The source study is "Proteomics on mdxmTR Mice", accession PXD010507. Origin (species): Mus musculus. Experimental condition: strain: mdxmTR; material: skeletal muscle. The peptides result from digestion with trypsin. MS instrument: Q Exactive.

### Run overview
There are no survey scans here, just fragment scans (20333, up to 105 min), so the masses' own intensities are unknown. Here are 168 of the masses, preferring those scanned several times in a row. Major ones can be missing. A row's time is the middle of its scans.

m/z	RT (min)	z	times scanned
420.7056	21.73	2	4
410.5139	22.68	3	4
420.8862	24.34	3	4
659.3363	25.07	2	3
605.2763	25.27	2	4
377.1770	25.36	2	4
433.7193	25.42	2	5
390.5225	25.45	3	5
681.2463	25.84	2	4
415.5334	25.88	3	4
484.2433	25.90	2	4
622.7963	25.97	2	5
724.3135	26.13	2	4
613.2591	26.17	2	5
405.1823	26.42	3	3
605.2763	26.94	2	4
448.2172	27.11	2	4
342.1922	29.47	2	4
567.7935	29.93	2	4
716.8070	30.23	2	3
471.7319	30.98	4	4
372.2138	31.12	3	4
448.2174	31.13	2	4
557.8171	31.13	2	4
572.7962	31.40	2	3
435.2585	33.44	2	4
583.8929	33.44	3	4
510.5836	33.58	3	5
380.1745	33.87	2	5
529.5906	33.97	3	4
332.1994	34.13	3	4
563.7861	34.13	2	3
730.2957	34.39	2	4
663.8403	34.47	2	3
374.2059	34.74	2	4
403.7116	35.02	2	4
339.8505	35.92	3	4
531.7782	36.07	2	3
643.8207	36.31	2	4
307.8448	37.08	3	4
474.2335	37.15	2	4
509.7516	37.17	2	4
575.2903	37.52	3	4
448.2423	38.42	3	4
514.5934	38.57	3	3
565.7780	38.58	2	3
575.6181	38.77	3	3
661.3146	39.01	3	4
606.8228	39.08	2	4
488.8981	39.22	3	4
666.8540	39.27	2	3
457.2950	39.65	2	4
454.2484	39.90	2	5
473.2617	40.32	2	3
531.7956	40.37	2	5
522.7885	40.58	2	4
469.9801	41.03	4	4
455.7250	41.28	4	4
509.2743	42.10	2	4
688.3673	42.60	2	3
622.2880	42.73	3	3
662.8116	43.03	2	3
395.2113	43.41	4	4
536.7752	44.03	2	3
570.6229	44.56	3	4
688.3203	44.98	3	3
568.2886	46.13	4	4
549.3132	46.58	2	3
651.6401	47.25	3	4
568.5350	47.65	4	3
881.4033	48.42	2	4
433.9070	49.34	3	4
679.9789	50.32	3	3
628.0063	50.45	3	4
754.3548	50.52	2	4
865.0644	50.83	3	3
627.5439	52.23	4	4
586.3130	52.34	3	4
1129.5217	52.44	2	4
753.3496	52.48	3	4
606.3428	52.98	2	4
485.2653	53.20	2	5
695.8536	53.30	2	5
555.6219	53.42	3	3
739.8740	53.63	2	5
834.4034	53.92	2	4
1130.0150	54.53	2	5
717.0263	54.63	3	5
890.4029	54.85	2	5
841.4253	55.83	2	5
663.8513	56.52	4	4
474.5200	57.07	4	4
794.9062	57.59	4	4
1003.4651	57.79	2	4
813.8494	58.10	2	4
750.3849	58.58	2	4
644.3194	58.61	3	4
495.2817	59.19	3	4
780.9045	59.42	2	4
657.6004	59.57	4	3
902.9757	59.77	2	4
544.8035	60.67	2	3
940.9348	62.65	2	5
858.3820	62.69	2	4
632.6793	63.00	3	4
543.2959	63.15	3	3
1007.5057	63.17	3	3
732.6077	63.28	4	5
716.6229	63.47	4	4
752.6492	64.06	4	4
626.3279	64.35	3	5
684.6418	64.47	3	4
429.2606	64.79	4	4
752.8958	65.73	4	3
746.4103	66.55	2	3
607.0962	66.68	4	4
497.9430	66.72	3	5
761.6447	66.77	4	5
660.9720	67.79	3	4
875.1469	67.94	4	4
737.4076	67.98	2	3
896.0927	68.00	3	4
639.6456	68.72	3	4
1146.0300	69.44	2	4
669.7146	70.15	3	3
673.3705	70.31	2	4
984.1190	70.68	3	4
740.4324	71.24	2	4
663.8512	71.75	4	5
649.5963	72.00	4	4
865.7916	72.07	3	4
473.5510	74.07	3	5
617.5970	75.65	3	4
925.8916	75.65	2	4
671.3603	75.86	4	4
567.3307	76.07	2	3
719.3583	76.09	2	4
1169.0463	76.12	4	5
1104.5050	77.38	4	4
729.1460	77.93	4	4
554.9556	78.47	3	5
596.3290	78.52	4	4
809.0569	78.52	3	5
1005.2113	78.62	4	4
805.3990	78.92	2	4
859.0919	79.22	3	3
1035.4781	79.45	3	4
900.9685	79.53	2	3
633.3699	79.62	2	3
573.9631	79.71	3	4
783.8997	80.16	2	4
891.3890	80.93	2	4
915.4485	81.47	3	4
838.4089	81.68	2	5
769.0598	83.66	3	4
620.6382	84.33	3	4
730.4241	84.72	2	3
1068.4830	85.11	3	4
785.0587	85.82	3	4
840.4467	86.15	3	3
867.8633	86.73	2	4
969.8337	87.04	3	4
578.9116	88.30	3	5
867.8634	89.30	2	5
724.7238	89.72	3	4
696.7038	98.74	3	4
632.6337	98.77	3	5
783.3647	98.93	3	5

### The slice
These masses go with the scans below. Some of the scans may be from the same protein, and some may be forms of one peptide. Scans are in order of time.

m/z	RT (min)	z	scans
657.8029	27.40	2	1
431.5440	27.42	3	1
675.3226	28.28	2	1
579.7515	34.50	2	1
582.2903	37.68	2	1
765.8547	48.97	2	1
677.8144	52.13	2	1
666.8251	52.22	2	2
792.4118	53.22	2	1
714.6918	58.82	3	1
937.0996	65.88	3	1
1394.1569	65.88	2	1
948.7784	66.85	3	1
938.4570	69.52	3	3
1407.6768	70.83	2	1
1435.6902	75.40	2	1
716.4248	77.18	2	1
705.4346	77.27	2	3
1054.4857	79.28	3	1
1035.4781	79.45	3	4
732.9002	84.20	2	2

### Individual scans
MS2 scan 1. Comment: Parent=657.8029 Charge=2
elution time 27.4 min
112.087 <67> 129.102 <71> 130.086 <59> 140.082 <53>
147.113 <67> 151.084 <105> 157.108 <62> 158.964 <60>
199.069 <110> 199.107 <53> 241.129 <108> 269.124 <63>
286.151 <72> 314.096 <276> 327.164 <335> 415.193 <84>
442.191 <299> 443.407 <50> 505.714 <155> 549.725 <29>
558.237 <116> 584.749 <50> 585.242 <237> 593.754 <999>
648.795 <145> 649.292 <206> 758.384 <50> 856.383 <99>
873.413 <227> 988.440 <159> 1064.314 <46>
Assignments: imm. R-NH3 112.087; y1-H2O 129.102; y1-NH3 130.086; y1 147.113; b2-NH3 269.124; b2 286.151; b3 415.193; y4 442.191; b8++ 505.714; b10++ 584.749; p-H2O++ 648.795; p-NH3++ 649.292; b6 758.384; b7-NH3 856.383; b7 873.413
Putative peptide: REEMVLDDSAK, carrying a sodium ion in place of a proton (+21.982 Da) at an undetermined site [0.90]
Source protein: Sarcoplasmic/endoplasmic reticulum calcium ATPase 1 (Atp2a1, Q8R429)

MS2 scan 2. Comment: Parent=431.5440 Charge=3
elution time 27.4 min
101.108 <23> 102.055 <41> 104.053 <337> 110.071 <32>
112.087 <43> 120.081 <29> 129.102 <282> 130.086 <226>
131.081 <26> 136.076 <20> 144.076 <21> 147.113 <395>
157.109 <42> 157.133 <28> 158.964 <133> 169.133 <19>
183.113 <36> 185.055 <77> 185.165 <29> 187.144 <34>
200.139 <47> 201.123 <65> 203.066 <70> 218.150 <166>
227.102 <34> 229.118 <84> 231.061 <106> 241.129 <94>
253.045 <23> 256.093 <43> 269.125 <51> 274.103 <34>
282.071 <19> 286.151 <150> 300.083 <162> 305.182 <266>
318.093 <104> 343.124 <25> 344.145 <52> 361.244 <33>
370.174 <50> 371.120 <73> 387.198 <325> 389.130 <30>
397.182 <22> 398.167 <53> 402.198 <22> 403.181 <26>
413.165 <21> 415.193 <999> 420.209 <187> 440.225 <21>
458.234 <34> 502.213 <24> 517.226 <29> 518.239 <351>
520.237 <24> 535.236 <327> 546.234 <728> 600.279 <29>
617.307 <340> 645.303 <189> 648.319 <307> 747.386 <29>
Relative to scan 1, this peptide measures about 21.98 Da lighter. Recurring here: scan 1's b2, b3 and y1. Moved by the same mass: that scan's y4 to 420.209.
Assignments: imm. K 101.108; imm. E 102.055; imm. M 104.053; imm. R-NH3 112.087; y1-H2O 129.102; y1-NH3 130.086; y1 147.113; internal-DS-H2O 185.055; y2-H2O 200.139; y2-NH3 201.123; internal-DS 203.066; y2 218.150; internal-LD 229.118; internal-DD 231.061; internal-DSA-H2O 256.093; b2-NH3 269.125; internal-DSA 274.103; b2 286.151; internal-DDS-H2O 300.083; y3 305.182; internal-DDS 318.093; internal-LDD 344.145; a3 387.198; internal-DDSA 389.130; b3-H2O 397.182; b3-NH3 398.167; y4-H2O 402.198; y4-NH3 403.181; b3 415.193; y4 420.209; y5-H2O 517.226; a4 518.239; y5 535.236; b4 546.234; a5 617.307; b5 645.303; y6 648.319; y7 747.386
Putative peptide: REEMVLDDSAK [0.99]
Source protein: Sarcoplasmic/endoplasmic reticulum calcium ATPase 1 (Atp2a1, Q8R429)

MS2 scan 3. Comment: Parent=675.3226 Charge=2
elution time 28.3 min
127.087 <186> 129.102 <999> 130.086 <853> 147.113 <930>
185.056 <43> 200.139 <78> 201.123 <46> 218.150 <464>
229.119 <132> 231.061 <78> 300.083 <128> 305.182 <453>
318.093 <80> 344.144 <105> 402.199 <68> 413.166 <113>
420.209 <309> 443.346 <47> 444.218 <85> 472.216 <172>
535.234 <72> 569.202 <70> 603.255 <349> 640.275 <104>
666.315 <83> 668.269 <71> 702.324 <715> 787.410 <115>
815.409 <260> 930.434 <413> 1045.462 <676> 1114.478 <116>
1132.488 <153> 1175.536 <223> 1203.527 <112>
Against scan 2, the neutral mass is about 57.02 Da heavier. The peaks in common include that scan's y1, y2, y3, y4 and y5. Moved by the same mass: that scan's b3 to 472.216, b4 to 603.255, b5 to 702.324.
Assignments: y1-H2O 129.102; y1-NH3 130.086; y1 147.113; y2-H2O 200.139; y2-NH3 201.123; y2 218.150; internal-LD 229.119; internal-DD 231.061; internal-DDS-H2O 300.083; y3 305.182; internal-DDS 318.093; internal-LDD 344.144; y4-H2O 402.199; y4 420.209; a3 444.218; b3 472.216; y5 535.234; b4 603.255; p-H2O++ 666.315; b5 702.324; a6 787.410; b6 815.409; b7 930.434; b8 1045.462; b9-H2O 1114.478; b9 1132.488; a10 1175.536; b10 1203.527
Putative peptide: (+57.02)-REEMVLDDSAK [0.65]
Source protein: Sarcoplasmic/endoplasmic reticulum calcium ATPase 1 (Atp2a1, Q8R429), if the peptide is right

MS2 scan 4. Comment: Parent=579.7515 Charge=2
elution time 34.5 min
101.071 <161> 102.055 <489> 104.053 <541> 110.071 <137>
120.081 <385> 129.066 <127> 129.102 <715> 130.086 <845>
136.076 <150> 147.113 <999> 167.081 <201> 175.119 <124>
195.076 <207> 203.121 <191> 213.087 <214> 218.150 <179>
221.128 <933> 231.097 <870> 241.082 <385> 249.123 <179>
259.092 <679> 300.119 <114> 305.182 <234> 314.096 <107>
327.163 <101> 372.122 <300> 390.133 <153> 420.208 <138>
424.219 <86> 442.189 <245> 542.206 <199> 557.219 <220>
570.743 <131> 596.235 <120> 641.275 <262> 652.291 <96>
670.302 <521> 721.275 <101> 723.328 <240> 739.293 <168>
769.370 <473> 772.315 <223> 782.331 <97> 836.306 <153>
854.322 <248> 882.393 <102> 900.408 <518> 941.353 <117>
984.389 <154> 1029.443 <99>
Compared with scan 2, the neutral mass is about 134.12 Da lighter. The peaks in common include scan 2's y1, y2, y3 and y4.
Assignments: a1 102.055; imm. M 104.053; y1-H2O 129.102; y1-NH3 130.086; y1 147.113; y2 218.150; a2 231.097; b2-H2O 241.082; b2 259.092; y3 305.182; b3-H2O 372.122; b3 390.133; y4 420.208; y5 557.219; p-H2O++ 570.743; y6-H2O 652.291; y6 670.302; b6 739.293; y7 769.370; b7-H2O 836.306; b7 854.322; y8-H2O 882.393; y8 900.408; b8 941.353
Putative peptide: EEMVLDDSAK with a sodium ion in place of a proton (+21.982 Da); the site is not settled [0.90]
Source protein: Sarcoplasmic/endoplasmic reticulum calcium ATPase 1 (Atp2a1, Q8R429)

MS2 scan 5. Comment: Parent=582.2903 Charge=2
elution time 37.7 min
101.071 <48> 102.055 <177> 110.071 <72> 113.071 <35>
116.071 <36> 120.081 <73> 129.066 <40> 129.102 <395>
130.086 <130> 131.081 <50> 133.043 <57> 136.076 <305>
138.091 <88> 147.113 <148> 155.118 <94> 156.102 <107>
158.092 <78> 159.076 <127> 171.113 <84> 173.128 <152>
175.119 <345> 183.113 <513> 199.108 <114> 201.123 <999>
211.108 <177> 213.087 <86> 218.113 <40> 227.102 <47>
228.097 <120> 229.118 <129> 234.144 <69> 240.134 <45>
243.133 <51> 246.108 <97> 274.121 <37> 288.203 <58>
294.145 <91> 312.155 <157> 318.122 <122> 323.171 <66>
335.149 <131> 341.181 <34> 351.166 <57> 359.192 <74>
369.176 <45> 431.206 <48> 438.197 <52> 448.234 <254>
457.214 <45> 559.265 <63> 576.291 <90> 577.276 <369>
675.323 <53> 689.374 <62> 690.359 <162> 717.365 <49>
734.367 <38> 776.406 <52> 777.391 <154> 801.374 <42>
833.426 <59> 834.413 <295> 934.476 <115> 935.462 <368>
Assignments: a1 102.055; internal-TG-CO 131.081; imm. C(cam) 133.043; y1-NH3 158.092; internal-TG 159.076; y1 175.119; a2 201.123; b2-H2O 211.108; internal-TGS-H2O 228.097; b2 229.118; internal-IQ(+0.98) 243.133; internal-TGS 246.108; internal-LC(+57.02) 274.121; b3-H2O 312.155; y2-NH3 318.122; y2 335.149; internal-TGSI 359.192; b4-H2O 369.176; y3-NH3 431.206; y3 448.234; y4-H2O 559.265; y4 577.276; y5 690.359; y6 777.391; y7 834.413; y8 935.462
Putative peptide: EVTGSIQ(+0.98)LC(+57.02)R [0.98]
Source protein: Sarcoplasmic/endoplasmic reticulum calcium ATPase 1 (Atp2a1, Q8R429)

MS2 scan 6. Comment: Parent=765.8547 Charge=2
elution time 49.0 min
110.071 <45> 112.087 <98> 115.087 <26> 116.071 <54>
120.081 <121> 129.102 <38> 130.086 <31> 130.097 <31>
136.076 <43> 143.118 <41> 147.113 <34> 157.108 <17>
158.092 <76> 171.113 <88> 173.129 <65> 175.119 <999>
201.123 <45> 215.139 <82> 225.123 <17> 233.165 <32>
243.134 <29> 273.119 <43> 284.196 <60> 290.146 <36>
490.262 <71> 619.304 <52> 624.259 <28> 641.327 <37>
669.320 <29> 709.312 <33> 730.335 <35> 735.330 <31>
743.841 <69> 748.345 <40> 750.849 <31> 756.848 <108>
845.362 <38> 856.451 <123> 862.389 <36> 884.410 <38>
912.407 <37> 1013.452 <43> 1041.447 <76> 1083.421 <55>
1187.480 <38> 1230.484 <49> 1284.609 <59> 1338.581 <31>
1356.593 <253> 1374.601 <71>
Assignments: imm. R-NH3 112.087; imm. F 120.081; a2 143.118; y1-H2O 157.108; y1-NH3 158.092; b2 171.113; internal-VT-CO 173.129; y1 175.119; internal-VT 201.123; y2-NH3 273.119; b3 284.196; y2 290.146; y4 490.262; y5 619.304; y10++ 624.259; a6 641.327; b6 669.320; y12++ 709.312; y6-H2O 730.335; y6 748.345; p-H2O++ 756.848; y7-NH3 845.362; y7 862.389; a8 884.410; b8 912.407; a9 1013.452; b9 1041.447; y9-NH3 1083.421; y10-NH3 1230.484; b12-H2O 1338.581; b12 1356.593
Putative peptide: IGIFSENEEVTDR with a sodium ion in place of a proton (+21.982 Da); the site is not settled [0.90]
Source protein: Sarcoplasmic/endoplasmic reticulum calcium ATPase 1 (Atp2a1, Q8R429)

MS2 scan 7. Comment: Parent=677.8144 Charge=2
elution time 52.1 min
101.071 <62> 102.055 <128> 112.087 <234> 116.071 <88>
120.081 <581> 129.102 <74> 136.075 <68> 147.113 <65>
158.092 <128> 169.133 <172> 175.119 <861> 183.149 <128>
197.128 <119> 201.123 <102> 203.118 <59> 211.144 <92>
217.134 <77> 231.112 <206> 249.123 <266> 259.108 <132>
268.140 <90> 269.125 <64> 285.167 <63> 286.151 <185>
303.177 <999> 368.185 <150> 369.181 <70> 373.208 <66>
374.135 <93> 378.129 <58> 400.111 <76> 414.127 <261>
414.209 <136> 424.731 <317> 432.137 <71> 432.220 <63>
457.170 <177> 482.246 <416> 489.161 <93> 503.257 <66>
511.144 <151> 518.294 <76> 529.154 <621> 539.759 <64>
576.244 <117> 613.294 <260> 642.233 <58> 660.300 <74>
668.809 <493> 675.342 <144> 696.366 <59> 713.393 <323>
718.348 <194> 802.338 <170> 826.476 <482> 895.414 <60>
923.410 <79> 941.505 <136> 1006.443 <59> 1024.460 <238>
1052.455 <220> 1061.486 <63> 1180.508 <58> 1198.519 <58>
Assignments: imm. Q 101.071; a1 102.055; imm. R-NH3 112.087; imm. F 120.081; y1-NH3 158.092; y1 175.119; internal-LP-CO 183.149; internal-LP 211.144; a2 249.123; b2-H2O 259.108; y2-H2O 285.167; y2-NH3 286.151; y2 303.177; internal-FD(+21.98)D 400.111; b3 414.127; y3-H2O 414.209; y3 432.220; y4 503.257; b4-H2O 511.144; b4 529.154; y9++ 539.759; y10++ 613.294; b5 642.233; p-H2O++ 668.809; y6-NH3 696.366; y6 713.393; y7 826.476; a8 895.414; b8 923.410; y8 941.505; a9 1024.460; b9 1052.455; y9-NH3 1061.486; b10 1180.508
Putative peptide: EFDDLPLAEQR plus a sodium ion in place of a proton (+21.982 Da), site not determined [0.90]
Source protein: Sarcoplasmic/endoplasmic reticulum calcium ATPase 1 (Atp2a1, Q8R429)

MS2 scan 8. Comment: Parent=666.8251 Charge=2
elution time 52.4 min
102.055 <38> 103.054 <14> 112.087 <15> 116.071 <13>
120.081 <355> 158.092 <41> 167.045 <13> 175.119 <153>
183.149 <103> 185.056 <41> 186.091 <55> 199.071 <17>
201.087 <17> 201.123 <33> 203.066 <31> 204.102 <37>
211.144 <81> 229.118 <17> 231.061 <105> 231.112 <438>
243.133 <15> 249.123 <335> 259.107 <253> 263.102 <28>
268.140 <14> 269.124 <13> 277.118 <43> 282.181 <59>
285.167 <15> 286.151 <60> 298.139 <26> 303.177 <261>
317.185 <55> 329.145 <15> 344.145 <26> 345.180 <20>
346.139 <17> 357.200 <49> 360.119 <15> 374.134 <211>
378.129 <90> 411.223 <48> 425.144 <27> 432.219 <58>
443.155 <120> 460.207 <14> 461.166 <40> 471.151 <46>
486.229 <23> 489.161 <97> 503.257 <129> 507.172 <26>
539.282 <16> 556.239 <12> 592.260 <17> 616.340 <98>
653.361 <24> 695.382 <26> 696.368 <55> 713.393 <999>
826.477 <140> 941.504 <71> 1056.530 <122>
Against scan 7, the neutral mass is about 21.98 Da lighter. The peaks in common include scan 7's y1, y2, y3, y4, y6, y7 and y8. Moved by the same mass: that scan's b4 to 507.172.
Assignments: a1 102.055; imm. R-NH3 112.087; imm. F 120.081; y1-NH3 158.092; y1 175.119; internal-LP-CO 183.149; internal-AE 201.087; internal-DL-CO 201.123; internal-DD-CO 203.066; internal-LP 211.144; internal-DL 229.118; internal-DD 231.061; a2 249.123; b2-H2O 259.107; internal-FD 263.102; b2 277.118; internal-PLA 282.181; y2-H2O 285.167; y2-NH3 286.151; y2 303.177; internal-AEQ 329.145; internal-DDL 344.145; y6++ 357.200; b3-H2O 374.134; internal-FDD 378.129; internal-PLAE 411.223; y3 432.219; y4-NH3 486.229; b4-H2O 489.161; y4 503.257; b4 507.172; internal-PLAEQ 539.282; y5 616.340; y6-H2O 695.382; y6-NH3 696.368; y6 713.393; y7 826.477; y8 941.504; y9 1056.530
Putative peptide: EFDDLPLAEQR [0.99]
Source protein: Sarcoplasmic/endoplasmic reticulum calcium ATPase 1 (Atp2a1, Q8R429)

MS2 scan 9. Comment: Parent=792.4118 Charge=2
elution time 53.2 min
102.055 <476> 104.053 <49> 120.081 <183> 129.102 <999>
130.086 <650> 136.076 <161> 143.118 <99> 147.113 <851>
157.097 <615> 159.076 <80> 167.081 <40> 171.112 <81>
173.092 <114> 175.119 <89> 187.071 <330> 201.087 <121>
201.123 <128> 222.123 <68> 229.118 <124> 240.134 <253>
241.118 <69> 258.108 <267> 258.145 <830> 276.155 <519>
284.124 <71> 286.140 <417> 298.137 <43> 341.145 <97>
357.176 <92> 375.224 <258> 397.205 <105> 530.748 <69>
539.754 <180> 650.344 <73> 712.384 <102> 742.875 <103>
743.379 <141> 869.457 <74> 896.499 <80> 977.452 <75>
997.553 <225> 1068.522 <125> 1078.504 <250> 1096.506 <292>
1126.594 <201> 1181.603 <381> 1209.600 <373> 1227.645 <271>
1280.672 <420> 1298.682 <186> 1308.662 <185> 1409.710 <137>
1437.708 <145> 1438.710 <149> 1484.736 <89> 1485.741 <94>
Assignments: no ion series assigned
Putative peptide: unknown

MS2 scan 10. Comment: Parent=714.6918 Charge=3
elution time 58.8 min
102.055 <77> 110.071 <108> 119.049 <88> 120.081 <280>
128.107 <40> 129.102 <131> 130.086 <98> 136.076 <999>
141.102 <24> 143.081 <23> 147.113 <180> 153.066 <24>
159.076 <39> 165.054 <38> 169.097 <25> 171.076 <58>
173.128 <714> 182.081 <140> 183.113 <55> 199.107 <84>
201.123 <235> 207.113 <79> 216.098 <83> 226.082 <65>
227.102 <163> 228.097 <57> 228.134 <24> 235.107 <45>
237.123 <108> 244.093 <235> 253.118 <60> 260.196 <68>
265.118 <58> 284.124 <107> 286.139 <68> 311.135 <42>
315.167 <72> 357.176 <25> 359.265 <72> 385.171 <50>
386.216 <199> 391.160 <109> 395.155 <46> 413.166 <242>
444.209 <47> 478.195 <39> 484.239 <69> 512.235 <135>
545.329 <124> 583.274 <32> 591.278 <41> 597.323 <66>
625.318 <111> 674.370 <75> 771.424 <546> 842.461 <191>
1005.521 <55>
Assignments: imm. E 102.055; imm. F 120.081; y1-H2O 129.102; y1-NH3 130.086; imm. Y 136.076; internal-AP-CO 141.102; y1 147.113; internal-TG 159.076; internal-AP 169.097; a2 173.128; b2-H2O 183.113; internal-PE-CO 199.107; b2 201.123; internal-FS-CO 207.113; internal-NE-CO 216.098; internal-NE-H2O 226.082; internal-PE 227.102; internal-LN 228.134; internal-FS 235.107; internal-TY-CO 237.123; internal-NE 244.093; y2 260.196; internal-TY 265.118; internal-PEG 284.124; internal-GEV 286.139; b3 315.167; internal-LNE 357.176; y3 359.265; y7++ 386.216; internal-NEF 391.160; internal-PEGE 413.166; b4 444.209; internal-NEFS 478.195; internal-PEGEV 512.235; y5 545.329; b5 591.278; internal-PEGEVL 625.318; y6 674.370; y7 771.424; y8 842.461; y9 1005.521
Putative peptide: SLNEFSITGSTYAPEGEVLK [0.99]
Source protein: Sarcoplasmic/endoplasmic reticulum calcium ATPase 1 (Atp2a1, Q8R429)

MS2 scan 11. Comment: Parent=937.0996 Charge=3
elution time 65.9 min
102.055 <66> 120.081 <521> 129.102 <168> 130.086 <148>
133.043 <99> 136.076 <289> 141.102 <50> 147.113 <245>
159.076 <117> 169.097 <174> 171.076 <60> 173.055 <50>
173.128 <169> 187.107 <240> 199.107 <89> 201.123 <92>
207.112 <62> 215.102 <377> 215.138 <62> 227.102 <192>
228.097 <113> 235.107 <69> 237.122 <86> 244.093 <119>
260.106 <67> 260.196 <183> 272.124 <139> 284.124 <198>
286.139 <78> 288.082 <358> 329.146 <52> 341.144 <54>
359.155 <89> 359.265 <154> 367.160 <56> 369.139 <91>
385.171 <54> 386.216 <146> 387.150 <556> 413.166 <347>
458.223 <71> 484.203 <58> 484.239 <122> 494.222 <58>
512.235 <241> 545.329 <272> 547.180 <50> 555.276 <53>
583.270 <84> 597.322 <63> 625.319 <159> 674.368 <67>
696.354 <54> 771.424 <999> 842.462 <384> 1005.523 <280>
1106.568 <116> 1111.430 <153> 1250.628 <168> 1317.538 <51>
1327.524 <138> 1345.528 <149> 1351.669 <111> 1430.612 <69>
Compared with scan 10, the neutral mass is about 667.22 Da heavier. The peaks in common include scan 10's y2, y3, y5, y6, y7, y7++, y8 and y9. Shifted by that mass: that scan's b4 to 1111.430 (b10 here).
Assignments: imm. E 102.055; imm. F 120.081; y1-H2O 129.102; y1-NH3 130.086; imm. C(cam) 133.043; imm. Y 136.076; internal-AP-CO 141.102; y1 147.113; internal-TG 159.076; internal-AP 169.097; internal-DG 173.055; internal-SL-CO 173.128; a2 187.107; internal-PE-CO 199.107; internal-SL 201.123; internal-FS-CO 207.112; b2 215.102; internal-IT 215.138; internal-PE 227.102; internal-FS 235.107; internal-VC(+57.02) 260.106; y2 260.196; b3 272.124; internal-PEG 284.124; internal-GEV 286.139; internal-DGD 288.082; a4 359.155; y3 359.265; b4-H2O 369.139; y7++ 386.216; b4 387.150; internal-PEGE 413.166; internal-PEGEV 512.235; y5 545.329; internal-PEGEVL 625.319; y6 674.368; y7 771.424; y8 842.462; y9 1005.523; y10 1106.568; b10 1111.430; y12 1250.628; a12 1317.538; b12-H2O 1327.524; b12 1345.528; y13 1351.669
Putative peptide: VDGDVC(+57.02)SLNEFSITGSTYAPEGEVLK plus a sodium ion in place of a proton (+21.982 Da), site not determined [0.90]
Source protein: Sarcoplasmic/endoplasmic reticulum calcium ATPase 1 (Atp2a1, Q8R429)

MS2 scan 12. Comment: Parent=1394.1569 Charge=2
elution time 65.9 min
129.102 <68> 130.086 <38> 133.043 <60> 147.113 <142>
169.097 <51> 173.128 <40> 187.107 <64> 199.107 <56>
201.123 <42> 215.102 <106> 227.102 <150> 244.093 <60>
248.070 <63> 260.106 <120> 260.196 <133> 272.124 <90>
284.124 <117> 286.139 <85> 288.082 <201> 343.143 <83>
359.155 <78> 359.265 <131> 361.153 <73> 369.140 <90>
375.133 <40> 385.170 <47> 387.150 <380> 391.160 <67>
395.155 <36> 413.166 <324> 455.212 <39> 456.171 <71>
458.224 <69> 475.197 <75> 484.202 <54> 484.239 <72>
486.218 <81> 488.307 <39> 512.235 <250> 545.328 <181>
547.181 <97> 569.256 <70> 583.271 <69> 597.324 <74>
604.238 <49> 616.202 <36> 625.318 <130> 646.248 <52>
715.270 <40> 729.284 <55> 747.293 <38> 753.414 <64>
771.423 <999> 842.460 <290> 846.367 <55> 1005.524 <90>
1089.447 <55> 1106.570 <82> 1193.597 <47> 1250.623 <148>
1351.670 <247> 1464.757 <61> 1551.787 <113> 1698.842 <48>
Relative to scan 11, this peptide measures about 21.98 Da lighter. The peaks in common include that scan's y3, y5, y7, y8, y9, y10, y12 and y13. Shifted by that mass: that scan's b10 to 1089.447.
Assignments: y1-H2O 129.102; y1-NH3 130.086; imm. C(cam) 133.043; y1 147.113; internal-AP 169.097; internal-SL-CO 173.128; a2 187.107; internal-PE-CO 199.107; internal-SL 201.123; b2 215.102; internal-PE 227.102; internal-NE 244.093; internal-C(+57.02)S 248.070; internal-VC(+57.02) 260.106; y2 260.196; b3 272.124; internal-PEG 284.124; internal-GEV 286.139; internal-DGD 288.082; internal-C(+57.02)SL-H2O 343.143; a4 359.155; y3 359.265; internal-C(+57.02)SL 361.153; b4-H2O 369.140; internal-DVC(+57.02) 375.133; b4 387.150; internal-NEF 391.160; internal-PEGE 413.166; a5 458.224; internal-C(+57.02)SLN 475.197; b5 486.218; y4 488.307; internal-PEGEV 512.235; y5 545.328; internal-PEGEVL 625.318; b6 646.248; b7-H2O 715.270; y7-H2O 753.414; y7 771.423; y8 842.460; b8 846.367; y9 1005.524; b10 1089.447; y10 1106.570; y11 1193.597; y12 1250.623; y13 1351.670; y14 1464.757; y15 1551.787; y16 1698.842
Putative peptide: VDGDVC(+57.02)SLNEFSITGSTYAPEGEVLK [0.99]
Source protein: Sarcoplasmic/endoplasmic reticulum calcium ATPase 1 (Atp2a1, Q8R429)

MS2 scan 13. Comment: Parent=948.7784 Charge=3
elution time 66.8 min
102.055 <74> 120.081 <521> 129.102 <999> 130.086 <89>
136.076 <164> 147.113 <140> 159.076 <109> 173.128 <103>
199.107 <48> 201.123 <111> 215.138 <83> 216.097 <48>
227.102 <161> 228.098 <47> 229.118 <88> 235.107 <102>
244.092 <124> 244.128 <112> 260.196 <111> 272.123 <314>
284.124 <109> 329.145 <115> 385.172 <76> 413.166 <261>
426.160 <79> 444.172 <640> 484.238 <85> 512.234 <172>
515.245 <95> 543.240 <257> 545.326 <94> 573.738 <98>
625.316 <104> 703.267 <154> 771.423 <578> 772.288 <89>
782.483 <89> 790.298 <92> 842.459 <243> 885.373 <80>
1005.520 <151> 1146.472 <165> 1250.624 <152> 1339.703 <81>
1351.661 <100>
Against scan 12, the neutral mass is about 57.01 Da heavier. Shared peaks include scan 12's y1, y2, y5, y7, y8, y9, y12 and y13. Moved by the same mass: that scan's b2 to 272.123, b3 to 329.145, b4 to 444.172, b5 to 543.240, b6 to 703.267.
Assignments: imm. E 102.055; imm. F 120.081; a1 129.102; y1-NH3 130.086; imm. Y 136.076; y1 147.113; internal-TG 159.076; internal-SL-CO 173.128; internal-PE-CO 199.107; internal-SL 201.123; internal-IT 215.138; internal-NE-CO 216.097; internal-PE 227.102; internal-EV 229.118; internal-FS 235.107; internal-NE 244.092; a2 244.128; y2 260.196; b2 272.123; internal-PEG 284.124; b3 329.145; internal-PEGE 413.166; b4-H2O 426.160; b4 444.172; internal-PEGEV 512.234; a5 515.245; b5 543.240; y5 545.326; internal-PEGEVL 625.316; b6 703.267; y7 771.423; b7-H2O 772.288; b7 790.298; y8 842.459; b8-H2O 885.373; y9 1005.520; b10 1146.472; y12 1250.624; y13 1351.661
Putative peptide: (+57.02)-VDGDVC(+57.02)SLNEFSITGSTYAPEGEVLK [0.75]
Source protein: Sarcoplasmic/endoplasmic reticulum calcium ATPase 1 (Atp2a1, Q8R429), if the peptide is right

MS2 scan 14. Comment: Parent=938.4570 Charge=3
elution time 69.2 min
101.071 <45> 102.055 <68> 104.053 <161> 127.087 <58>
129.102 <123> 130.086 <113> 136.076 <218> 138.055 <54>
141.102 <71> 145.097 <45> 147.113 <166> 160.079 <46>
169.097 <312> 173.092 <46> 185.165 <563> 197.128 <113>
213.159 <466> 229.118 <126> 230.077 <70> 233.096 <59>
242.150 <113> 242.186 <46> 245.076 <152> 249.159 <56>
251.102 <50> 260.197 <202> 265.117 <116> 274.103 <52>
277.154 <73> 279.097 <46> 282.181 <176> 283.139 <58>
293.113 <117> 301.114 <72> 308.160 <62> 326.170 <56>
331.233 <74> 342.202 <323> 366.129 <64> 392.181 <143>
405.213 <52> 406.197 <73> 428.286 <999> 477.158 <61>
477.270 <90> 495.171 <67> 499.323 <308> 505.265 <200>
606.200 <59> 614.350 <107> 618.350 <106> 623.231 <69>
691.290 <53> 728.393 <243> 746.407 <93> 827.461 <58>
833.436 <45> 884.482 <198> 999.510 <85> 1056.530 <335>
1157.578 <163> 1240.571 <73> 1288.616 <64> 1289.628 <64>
Assignments: imm. Q 101.071; imm. E 102.055; imm. M 104.053; y1-H2O 129.102; y1-NH3 130.086; imm. Y 136.076; internal-AP-CO 141.102; internal-TA-CO 145.097; y1 147.113; internal-AP 169.097; internal-TA 173.092; a2 185.165; b2 213.159; internal-VE 229.118; internal-ND 230.077; internal-MT 233.096; internal-LQ 242.150; y2-H2O 242.186; internal-DE 245.076; internal-YL-CO 249.159; internal-SY 251.102; y2 260.197; internal-EY-CO 265.117; internal-TGD 274.103; internal-YL 277.154; internal-YD 279.097; internal-PAL 282.181; internal-EY 293.113; internal-NDA 301.114; y3 331.233; b3 342.202; internal-SYD 366.129; internal-VEY 392.181; internal-YLQ 405.213; internal-EYL 406.197; y4 428.286; a4 477.270; internal-SYDE 495.171; y5 499.323; b4 505.265; y6 614.350; b5 618.350; y7 728.393; b6 746.407; y8 827.461; b7 833.436; y9 884.482; y10 999.510; y11 1056.530; y12 1157.578; b10 1240.571; y13 1288.616; y13 13C 1289.628
Putative peptide: IVEYLQSYDEITAMTGDGVNDAPALK [0.99]
Source protein: Sarcoplasmic/endoplasmic reticulum calcium ATPase 1 (Atp2a1, Q8R429)

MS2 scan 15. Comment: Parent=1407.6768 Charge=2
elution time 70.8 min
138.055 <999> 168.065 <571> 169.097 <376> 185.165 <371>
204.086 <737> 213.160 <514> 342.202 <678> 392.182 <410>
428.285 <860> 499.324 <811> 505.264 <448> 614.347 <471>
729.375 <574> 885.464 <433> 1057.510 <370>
Compared with scan 14, the neutral mass is about 0.99 Da heavier. Shared peaks include that scan's b2, b3, b4, y4, y5 and y6. Shifted by that mass: scan 14's y7 to 729.375, y9 to 885.464, y11 to 1057.510.
Assignments: internal-AP 169.097; a2 185.165; b2 213.160; b3 342.202; internal-VEY 392.182; y4 428.285; y5 499.324; b4 505.264; y6 614.347; y7 729.375; y9 885.464; y11 1057.510
Putative peptide: IVEYLQSYDEITAMTGDGVN(+0.98)DAPALK [0.90]
Source protein: Sarcoplasmic/endoplasmic reticulum calcium ATPase 1 (Atp2a1, Q8R429)

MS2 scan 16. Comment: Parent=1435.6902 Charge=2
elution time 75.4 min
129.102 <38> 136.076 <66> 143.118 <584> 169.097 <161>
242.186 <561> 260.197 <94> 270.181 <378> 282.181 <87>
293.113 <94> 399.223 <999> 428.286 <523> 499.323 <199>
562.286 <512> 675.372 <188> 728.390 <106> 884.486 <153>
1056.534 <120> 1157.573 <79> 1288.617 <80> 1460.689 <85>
Against scan 14, the neutral mass is about 57.02 Da heavier. The peaks in common include scan 14's y2, y4, y5, y7, y9, y11, y12 and y13. Moved by the same mass: scan 14's b2 to 270.181, b3 to 399.223, b4 to 562.286, b5 to 675.372.
Assignments: y1-H2O 129.102; imm. Y 136.076; a1 143.118; internal-AP 169.097; a2 242.186; y2 260.197; b2 270.181; internal-PAL 282.181; internal-EY 293.113; b3 399.223; y4 428.286; y5 499.323; b4 562.286; b5 675.372; y7 728.390; y9 884.486; y11 1056.534; y12 1157.573; y13 1288.617
Putative peptide: (+57.02)-IVEYLQSYDEITAMTGDGVNDAPALK [0.75]
Source protein: Sarcoplasmic/endoplasmic reticulum calcium ATPase 1 (Atp2a1, Q8R429), if the peptide is right

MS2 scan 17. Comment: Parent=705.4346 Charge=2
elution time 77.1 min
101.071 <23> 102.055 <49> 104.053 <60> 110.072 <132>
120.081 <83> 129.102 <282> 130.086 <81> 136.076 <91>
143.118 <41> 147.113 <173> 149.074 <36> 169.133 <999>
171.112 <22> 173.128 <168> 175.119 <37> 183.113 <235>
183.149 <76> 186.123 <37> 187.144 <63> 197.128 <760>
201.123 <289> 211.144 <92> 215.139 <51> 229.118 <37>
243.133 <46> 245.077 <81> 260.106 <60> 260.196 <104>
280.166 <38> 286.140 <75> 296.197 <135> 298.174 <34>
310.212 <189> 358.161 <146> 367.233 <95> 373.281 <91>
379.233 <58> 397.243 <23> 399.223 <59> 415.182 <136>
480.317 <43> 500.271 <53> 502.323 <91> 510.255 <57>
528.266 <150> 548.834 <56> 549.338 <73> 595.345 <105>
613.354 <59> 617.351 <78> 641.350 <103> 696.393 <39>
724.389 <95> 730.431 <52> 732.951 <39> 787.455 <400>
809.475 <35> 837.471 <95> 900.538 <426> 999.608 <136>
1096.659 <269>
Assignments: imm. E 102.055; y1-H2O 129.102; y1-NH3 130.086; y1 147.113; a2 173.128; b2-H2O 183.113; b2 201.123; y2 260.196; internal-SLP-H2O 280.166; internal-GLD 286.140; b3-H2O 296.197; internal-SLP 298.174; internal-LPV 310.212; internal-LDE 358.161; internal-PVIG 367.233; y3 373.281; internal-SLPV 397.243; internal-IGLD 399.223; internal-GLDE 415.182; internal-PVIGL 480.317; y4 502.323; y10++ 548.834; y10++ 13C 549.338; internal-PVIGLD 595.345; y5 617.351; y6 730.431; y7 787.455; y8 900.538; y9 999.608; y10 1096.659
Putative peptide: ISLPVIGLDELLK [0.99]
Source protein: Sarcoplasmic/endoplasmic reticulum calcium ATPase 1 (Atp2a1, Q8R429)

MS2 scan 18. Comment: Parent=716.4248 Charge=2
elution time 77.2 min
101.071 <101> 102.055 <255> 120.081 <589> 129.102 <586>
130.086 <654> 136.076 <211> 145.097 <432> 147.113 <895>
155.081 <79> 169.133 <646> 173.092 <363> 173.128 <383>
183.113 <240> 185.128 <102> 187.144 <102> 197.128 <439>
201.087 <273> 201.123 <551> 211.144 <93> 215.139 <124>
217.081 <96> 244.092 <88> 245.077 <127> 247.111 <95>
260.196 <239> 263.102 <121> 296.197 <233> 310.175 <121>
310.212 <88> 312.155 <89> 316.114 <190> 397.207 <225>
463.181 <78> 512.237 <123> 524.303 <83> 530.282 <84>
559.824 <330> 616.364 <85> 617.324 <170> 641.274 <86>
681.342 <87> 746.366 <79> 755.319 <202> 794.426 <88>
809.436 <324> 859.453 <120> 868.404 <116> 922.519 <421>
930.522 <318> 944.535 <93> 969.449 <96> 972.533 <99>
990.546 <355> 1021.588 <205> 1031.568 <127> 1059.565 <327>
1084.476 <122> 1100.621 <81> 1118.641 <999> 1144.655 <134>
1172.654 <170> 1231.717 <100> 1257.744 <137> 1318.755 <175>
Relative to scan 17, the neutral mass is about 21.98 Da heavier. Recurring here: that scan's b2, y1 and y2. Shifted by that mass: that scan's y4 to 524.303, y7 to 809.436, y8 to 922.519, y9 to 1021.588, y10 to 1118.641.
Assignments: y1-H2O 129.102; y1-NH3 130.086; y1 147.113; internal-PV-CO 169.133; a2 173.128; b2-H2O 183.113; internal-PV 197.128; b2 201.123; internal-LP 211.144; y2 260.196; b3-H2O 296.197; internal-LPV 310.212; y4 524.303; y10++ 559.824; y11++ 616.364; y7 809.436; y8 922.519; y9 1021.588; a10 1031.568; b10 1059.565; y10-H2O 1100.621; y10 1118.641; a11 1144.655; b11 1172.654; y11 1231.717; y12 1318.755
Putative peptide: ISLPVIGLDELLK with a sodium ion in place of a proton (+21.982 Da) (unlocalised) [0.90]
Source protein: Sarcoplasmic/endoplasmic reticulum calcium ATPase 1 (Atp2a1, Q8R429)

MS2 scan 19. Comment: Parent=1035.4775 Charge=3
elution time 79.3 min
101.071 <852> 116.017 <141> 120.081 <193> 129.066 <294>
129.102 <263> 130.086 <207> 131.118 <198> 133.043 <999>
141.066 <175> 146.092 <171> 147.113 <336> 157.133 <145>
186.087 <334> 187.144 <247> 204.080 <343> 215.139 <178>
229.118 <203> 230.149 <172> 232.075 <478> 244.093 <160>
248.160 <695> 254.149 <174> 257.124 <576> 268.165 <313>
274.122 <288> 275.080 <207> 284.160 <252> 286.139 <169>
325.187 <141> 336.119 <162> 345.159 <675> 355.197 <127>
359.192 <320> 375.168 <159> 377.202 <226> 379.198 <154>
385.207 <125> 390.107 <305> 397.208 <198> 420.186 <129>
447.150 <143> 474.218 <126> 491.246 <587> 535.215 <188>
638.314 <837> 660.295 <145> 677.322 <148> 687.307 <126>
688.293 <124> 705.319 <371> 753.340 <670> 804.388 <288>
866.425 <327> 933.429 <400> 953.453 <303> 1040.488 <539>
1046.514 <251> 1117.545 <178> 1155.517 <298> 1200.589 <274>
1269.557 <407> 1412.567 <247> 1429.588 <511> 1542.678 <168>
Assignments: a2 101.071; imm. F 120.081; b2 129.066; y1-H2O 129.102; y1-NH3 130.086; imm. C(cam) 133.043; y1 147.113; internal-GQ 186.087; internal-TI-CO 187.144; internal-C(+57.02)A-CO 204.080; internal-TI 215.139; internal-VE 229.118; y2-H2O 230.149; internal-C(+57.02)A 232.075; internal-NE 244.093; y2 248.160; b3 257.124; internal-IC(+57.02) 274.122; internal-C(+57.02)N 275.080; internal-DGL 286.139; internal-YDG 336.119; internal-IC(+57.02)A 345.159; y3-H2O 359.192; internal-TIC(+57.02) 375.168; y3 377.202; internal-DGLV 385.207; internal-C(+57.02)ND 390.107; b4 420.186; y4-NH3 474.218; y4 491.246; b5 535.215; y5 638.314; a7 677.322; b7-H2O 687.307; b7-NH3 688.293; b7 705.319; y6 753.340; b8 804.388; y7 866.425; b9 933.429; y8 953.453; y9 1040.488; b10 1046.514; b11 1117.545; y10 1155.517; b12-H2O 1200.589; y11 1269.557; y12-NH3 1412.567; y12 1429.588; y13 1542.678
Putative peptide: AGQYDGLVELATIC(+57.02)ALC(+57.02)NDSSLDFNETK [0.99]
Source protein: Sarcoplasmic/endoplasmic reticulum calcium ATPase 1 (Atp2a1, Q8R429)

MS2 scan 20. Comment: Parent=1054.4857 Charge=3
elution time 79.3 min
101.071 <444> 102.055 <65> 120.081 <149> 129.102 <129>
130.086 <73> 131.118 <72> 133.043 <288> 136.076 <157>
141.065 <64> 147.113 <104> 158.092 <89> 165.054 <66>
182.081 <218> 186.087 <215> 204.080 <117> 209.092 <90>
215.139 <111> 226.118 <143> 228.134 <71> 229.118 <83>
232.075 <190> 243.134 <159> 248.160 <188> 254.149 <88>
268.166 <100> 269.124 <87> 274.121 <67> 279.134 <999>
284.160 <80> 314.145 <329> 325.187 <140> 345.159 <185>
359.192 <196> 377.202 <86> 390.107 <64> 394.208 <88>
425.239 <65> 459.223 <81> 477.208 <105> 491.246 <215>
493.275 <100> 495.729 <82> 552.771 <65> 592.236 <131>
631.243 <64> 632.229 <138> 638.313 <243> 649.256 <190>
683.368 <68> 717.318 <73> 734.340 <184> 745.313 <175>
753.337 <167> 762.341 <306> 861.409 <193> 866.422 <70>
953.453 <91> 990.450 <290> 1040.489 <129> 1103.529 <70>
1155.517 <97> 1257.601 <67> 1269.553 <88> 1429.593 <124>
Compared with scan 19, this peptide measures about 57.02 Da heavier. The peaks in common include scan 19's y5, y6, y7, y8, y9, y10, y11 and y12. Shifted by that mass: that scan's b2 to 186.087, b3 to 314.145, b4 to 477.208, b5 to 592.236, b7 to 762.341.
Assignments: a1 101.071; imm. E 102.055; imm. F 120.081; y1-H2O 129.102; y1-NH3 130.086; imm. C(cam) 133.043; imm. Y 136.076; y1 147.113; a2 158.092; b2 186.087; internal-C(+57.02)A-CO 204.080; internal-TI 215.139; internal-VE 229.118; internal-C(+57.02)A 232.075; internal-EL 243.134; y2 248.160; internal-IC(+57.02) 274.121; b3 314.145; internal-IC(+57.02)A 345.159; y3-H2O 359.192; y3 377.202; internal-C(+57.02)ND 390.107; b4 477.208; y4 491.246; b5 592.236; b6-H2O 631.243; b6-NH3 632.229; y5 638.313; b6 649.256; b7-NH3 745.313; y6 753.337; b7 762.341; b8 861.409; y7 866.422; y8 953.453; b9 990.450; y9 1040.489; b10 1103.529; y10 1155.517; b12-H2O 1257.601; y11 1269.553; y12 1429.593
Putative peptide: (+57.02)-AGQYDGLVELATIC(+57.02)ALC(+57.02)NDSSLDFNETK [0.70]
Source protein: Sarcoplasmic/endoplasmic reticulum calcium ATPase 1 (Atp2a1, Q8R429), if the peptide is right

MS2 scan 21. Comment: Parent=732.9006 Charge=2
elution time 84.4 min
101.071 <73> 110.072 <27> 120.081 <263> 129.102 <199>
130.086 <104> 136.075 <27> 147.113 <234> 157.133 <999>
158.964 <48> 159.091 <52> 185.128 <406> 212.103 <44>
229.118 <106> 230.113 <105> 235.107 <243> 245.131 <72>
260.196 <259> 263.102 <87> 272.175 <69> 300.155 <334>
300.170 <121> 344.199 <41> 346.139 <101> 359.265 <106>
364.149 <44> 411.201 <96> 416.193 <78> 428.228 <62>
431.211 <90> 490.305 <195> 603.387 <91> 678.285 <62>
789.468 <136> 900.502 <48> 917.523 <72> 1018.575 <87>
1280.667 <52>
Assignments: imm. Q 101.071; imm. F 120.081; y1-H2O 129.102; y1-NH3 130.086; y1 147.113; a2 157.133; imm. W 159.091; b2 185.128; internal-TQ-H2O 212.103; internal-LD 229.118; internal-TQ 230.113; internal-DF-CO 235.107; internal-LM 245.131; y2 260.196; internal-DF 263.102; internal-WL-CO 272.175; b3 300.155; internal-WL 300.170; internal-LMV 344.199; internal-DFT-H2O 346.139; y3 359.265; internal-DFT 364.149; internal-TQW 416.193; internal-QWL 428.228; internal-WLM 431.211; y4 490.305; y5 603.387; y6 789.468; y7-NH3 900.502; y7 917.523; y8 1018.575; y10 1280.667
Putative peptide: ALDFTQWLMVLK [0.99]
Source protein: Sarcoplasmic/endoplasmic reticulum calcium ATPase 1 (Atp2a1, Q8R429)

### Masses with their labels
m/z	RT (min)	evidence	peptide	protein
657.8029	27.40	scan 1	REEMVLDDSAK, carrying a sodium ion in place of a proton (+21.982 Da) at an undetermined site	Atp2a1
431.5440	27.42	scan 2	REEMVLDDSAK	Atp2a1
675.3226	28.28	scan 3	(+57.02)-REEMVLDDSAK (uncertain)	Atp2a1, if the peptide is right
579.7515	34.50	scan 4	EEMVLDDSAK plus a sodium ion in place of a proton (+21.982 Da), site not determined	Atp2a1
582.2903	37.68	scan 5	EVTGSIQ(+0.98)LC(+57.02)R	Atp2a1
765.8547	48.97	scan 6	IGIFSENEEVTDR + a sodium ion in place of a proton (+21.982 Da) (site open)	Atp2a1
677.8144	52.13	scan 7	EFDDLPLAEQR, carrying a sodium ion in place of a proton (+21.982 Da) at an undetermined site	Atp2a1
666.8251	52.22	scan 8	EFDDLPLAEQR	Atp2a1
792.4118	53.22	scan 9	no label	-
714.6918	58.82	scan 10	SLNEFSITGSTYAPEGEVLK	Atp2a1
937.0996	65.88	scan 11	VDGDVC(+57.02)SLNEFSITGSTYAPEGEVLK plus a sodium ion in place of a proton (+21.982 Da), site not determined	Atp2a1
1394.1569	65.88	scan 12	VDGDVC(+57.02)SLNEFSITGSTYAPEGEVLK	Atp2a1
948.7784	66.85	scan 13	(+57.02)-VDGDVC(+57.02)SLNEFSITGSTYAPEGEVLK (uncertain)	Atp2a1, if the peptide is right
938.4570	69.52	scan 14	IVEYLQSYDEITAMTGDGVNDAPALK	Atp2a1
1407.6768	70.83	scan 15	IVEYLQSYDEITAMTGDGVN(+0.98)DAPALK	Atp2a1
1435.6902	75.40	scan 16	(+57.02)-IVEYLQSYDEITAMTGDGVNDAPALK (uncertain)	Atp2a1, if the peptide is right
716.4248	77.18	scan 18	ISLPVIGLDELLK plus a sodium ion in place of a proton (+21.982 Da), site not determined	Atp2a1
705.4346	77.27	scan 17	ISLPVIGLDELLK	Atp2a1
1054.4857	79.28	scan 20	(+57.02)-AGQYDGLVELATIC(+57.02)ALC(+57.02)NDSSLDFNETK (uncertain)	Atp2a1, if the peptide is right
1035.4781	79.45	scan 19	AGQYDGLVELATIC(+57.02)ALC(+57.02)NDSSLDFNETK	Atp2a1
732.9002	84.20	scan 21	ALDFTQWLMVLK	Atp2a1

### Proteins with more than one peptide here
- Scans 1, 2, 4, 5, 6, 7, 8, 10, 11, 12, 14, 15, 17, 18, 19 and 21: 11 peptides of Sarcoplasmic/endoplasmic reticulum calcium ATPase 1 (Atp2a1, Q8R429). These scans cover residues 372-397, 404-431, 573-583, 606-615, 639-651, 657-667, 687-712 and 961-985 of its 994 residues. Scans 3, 13, 16 and 20 may belong here too.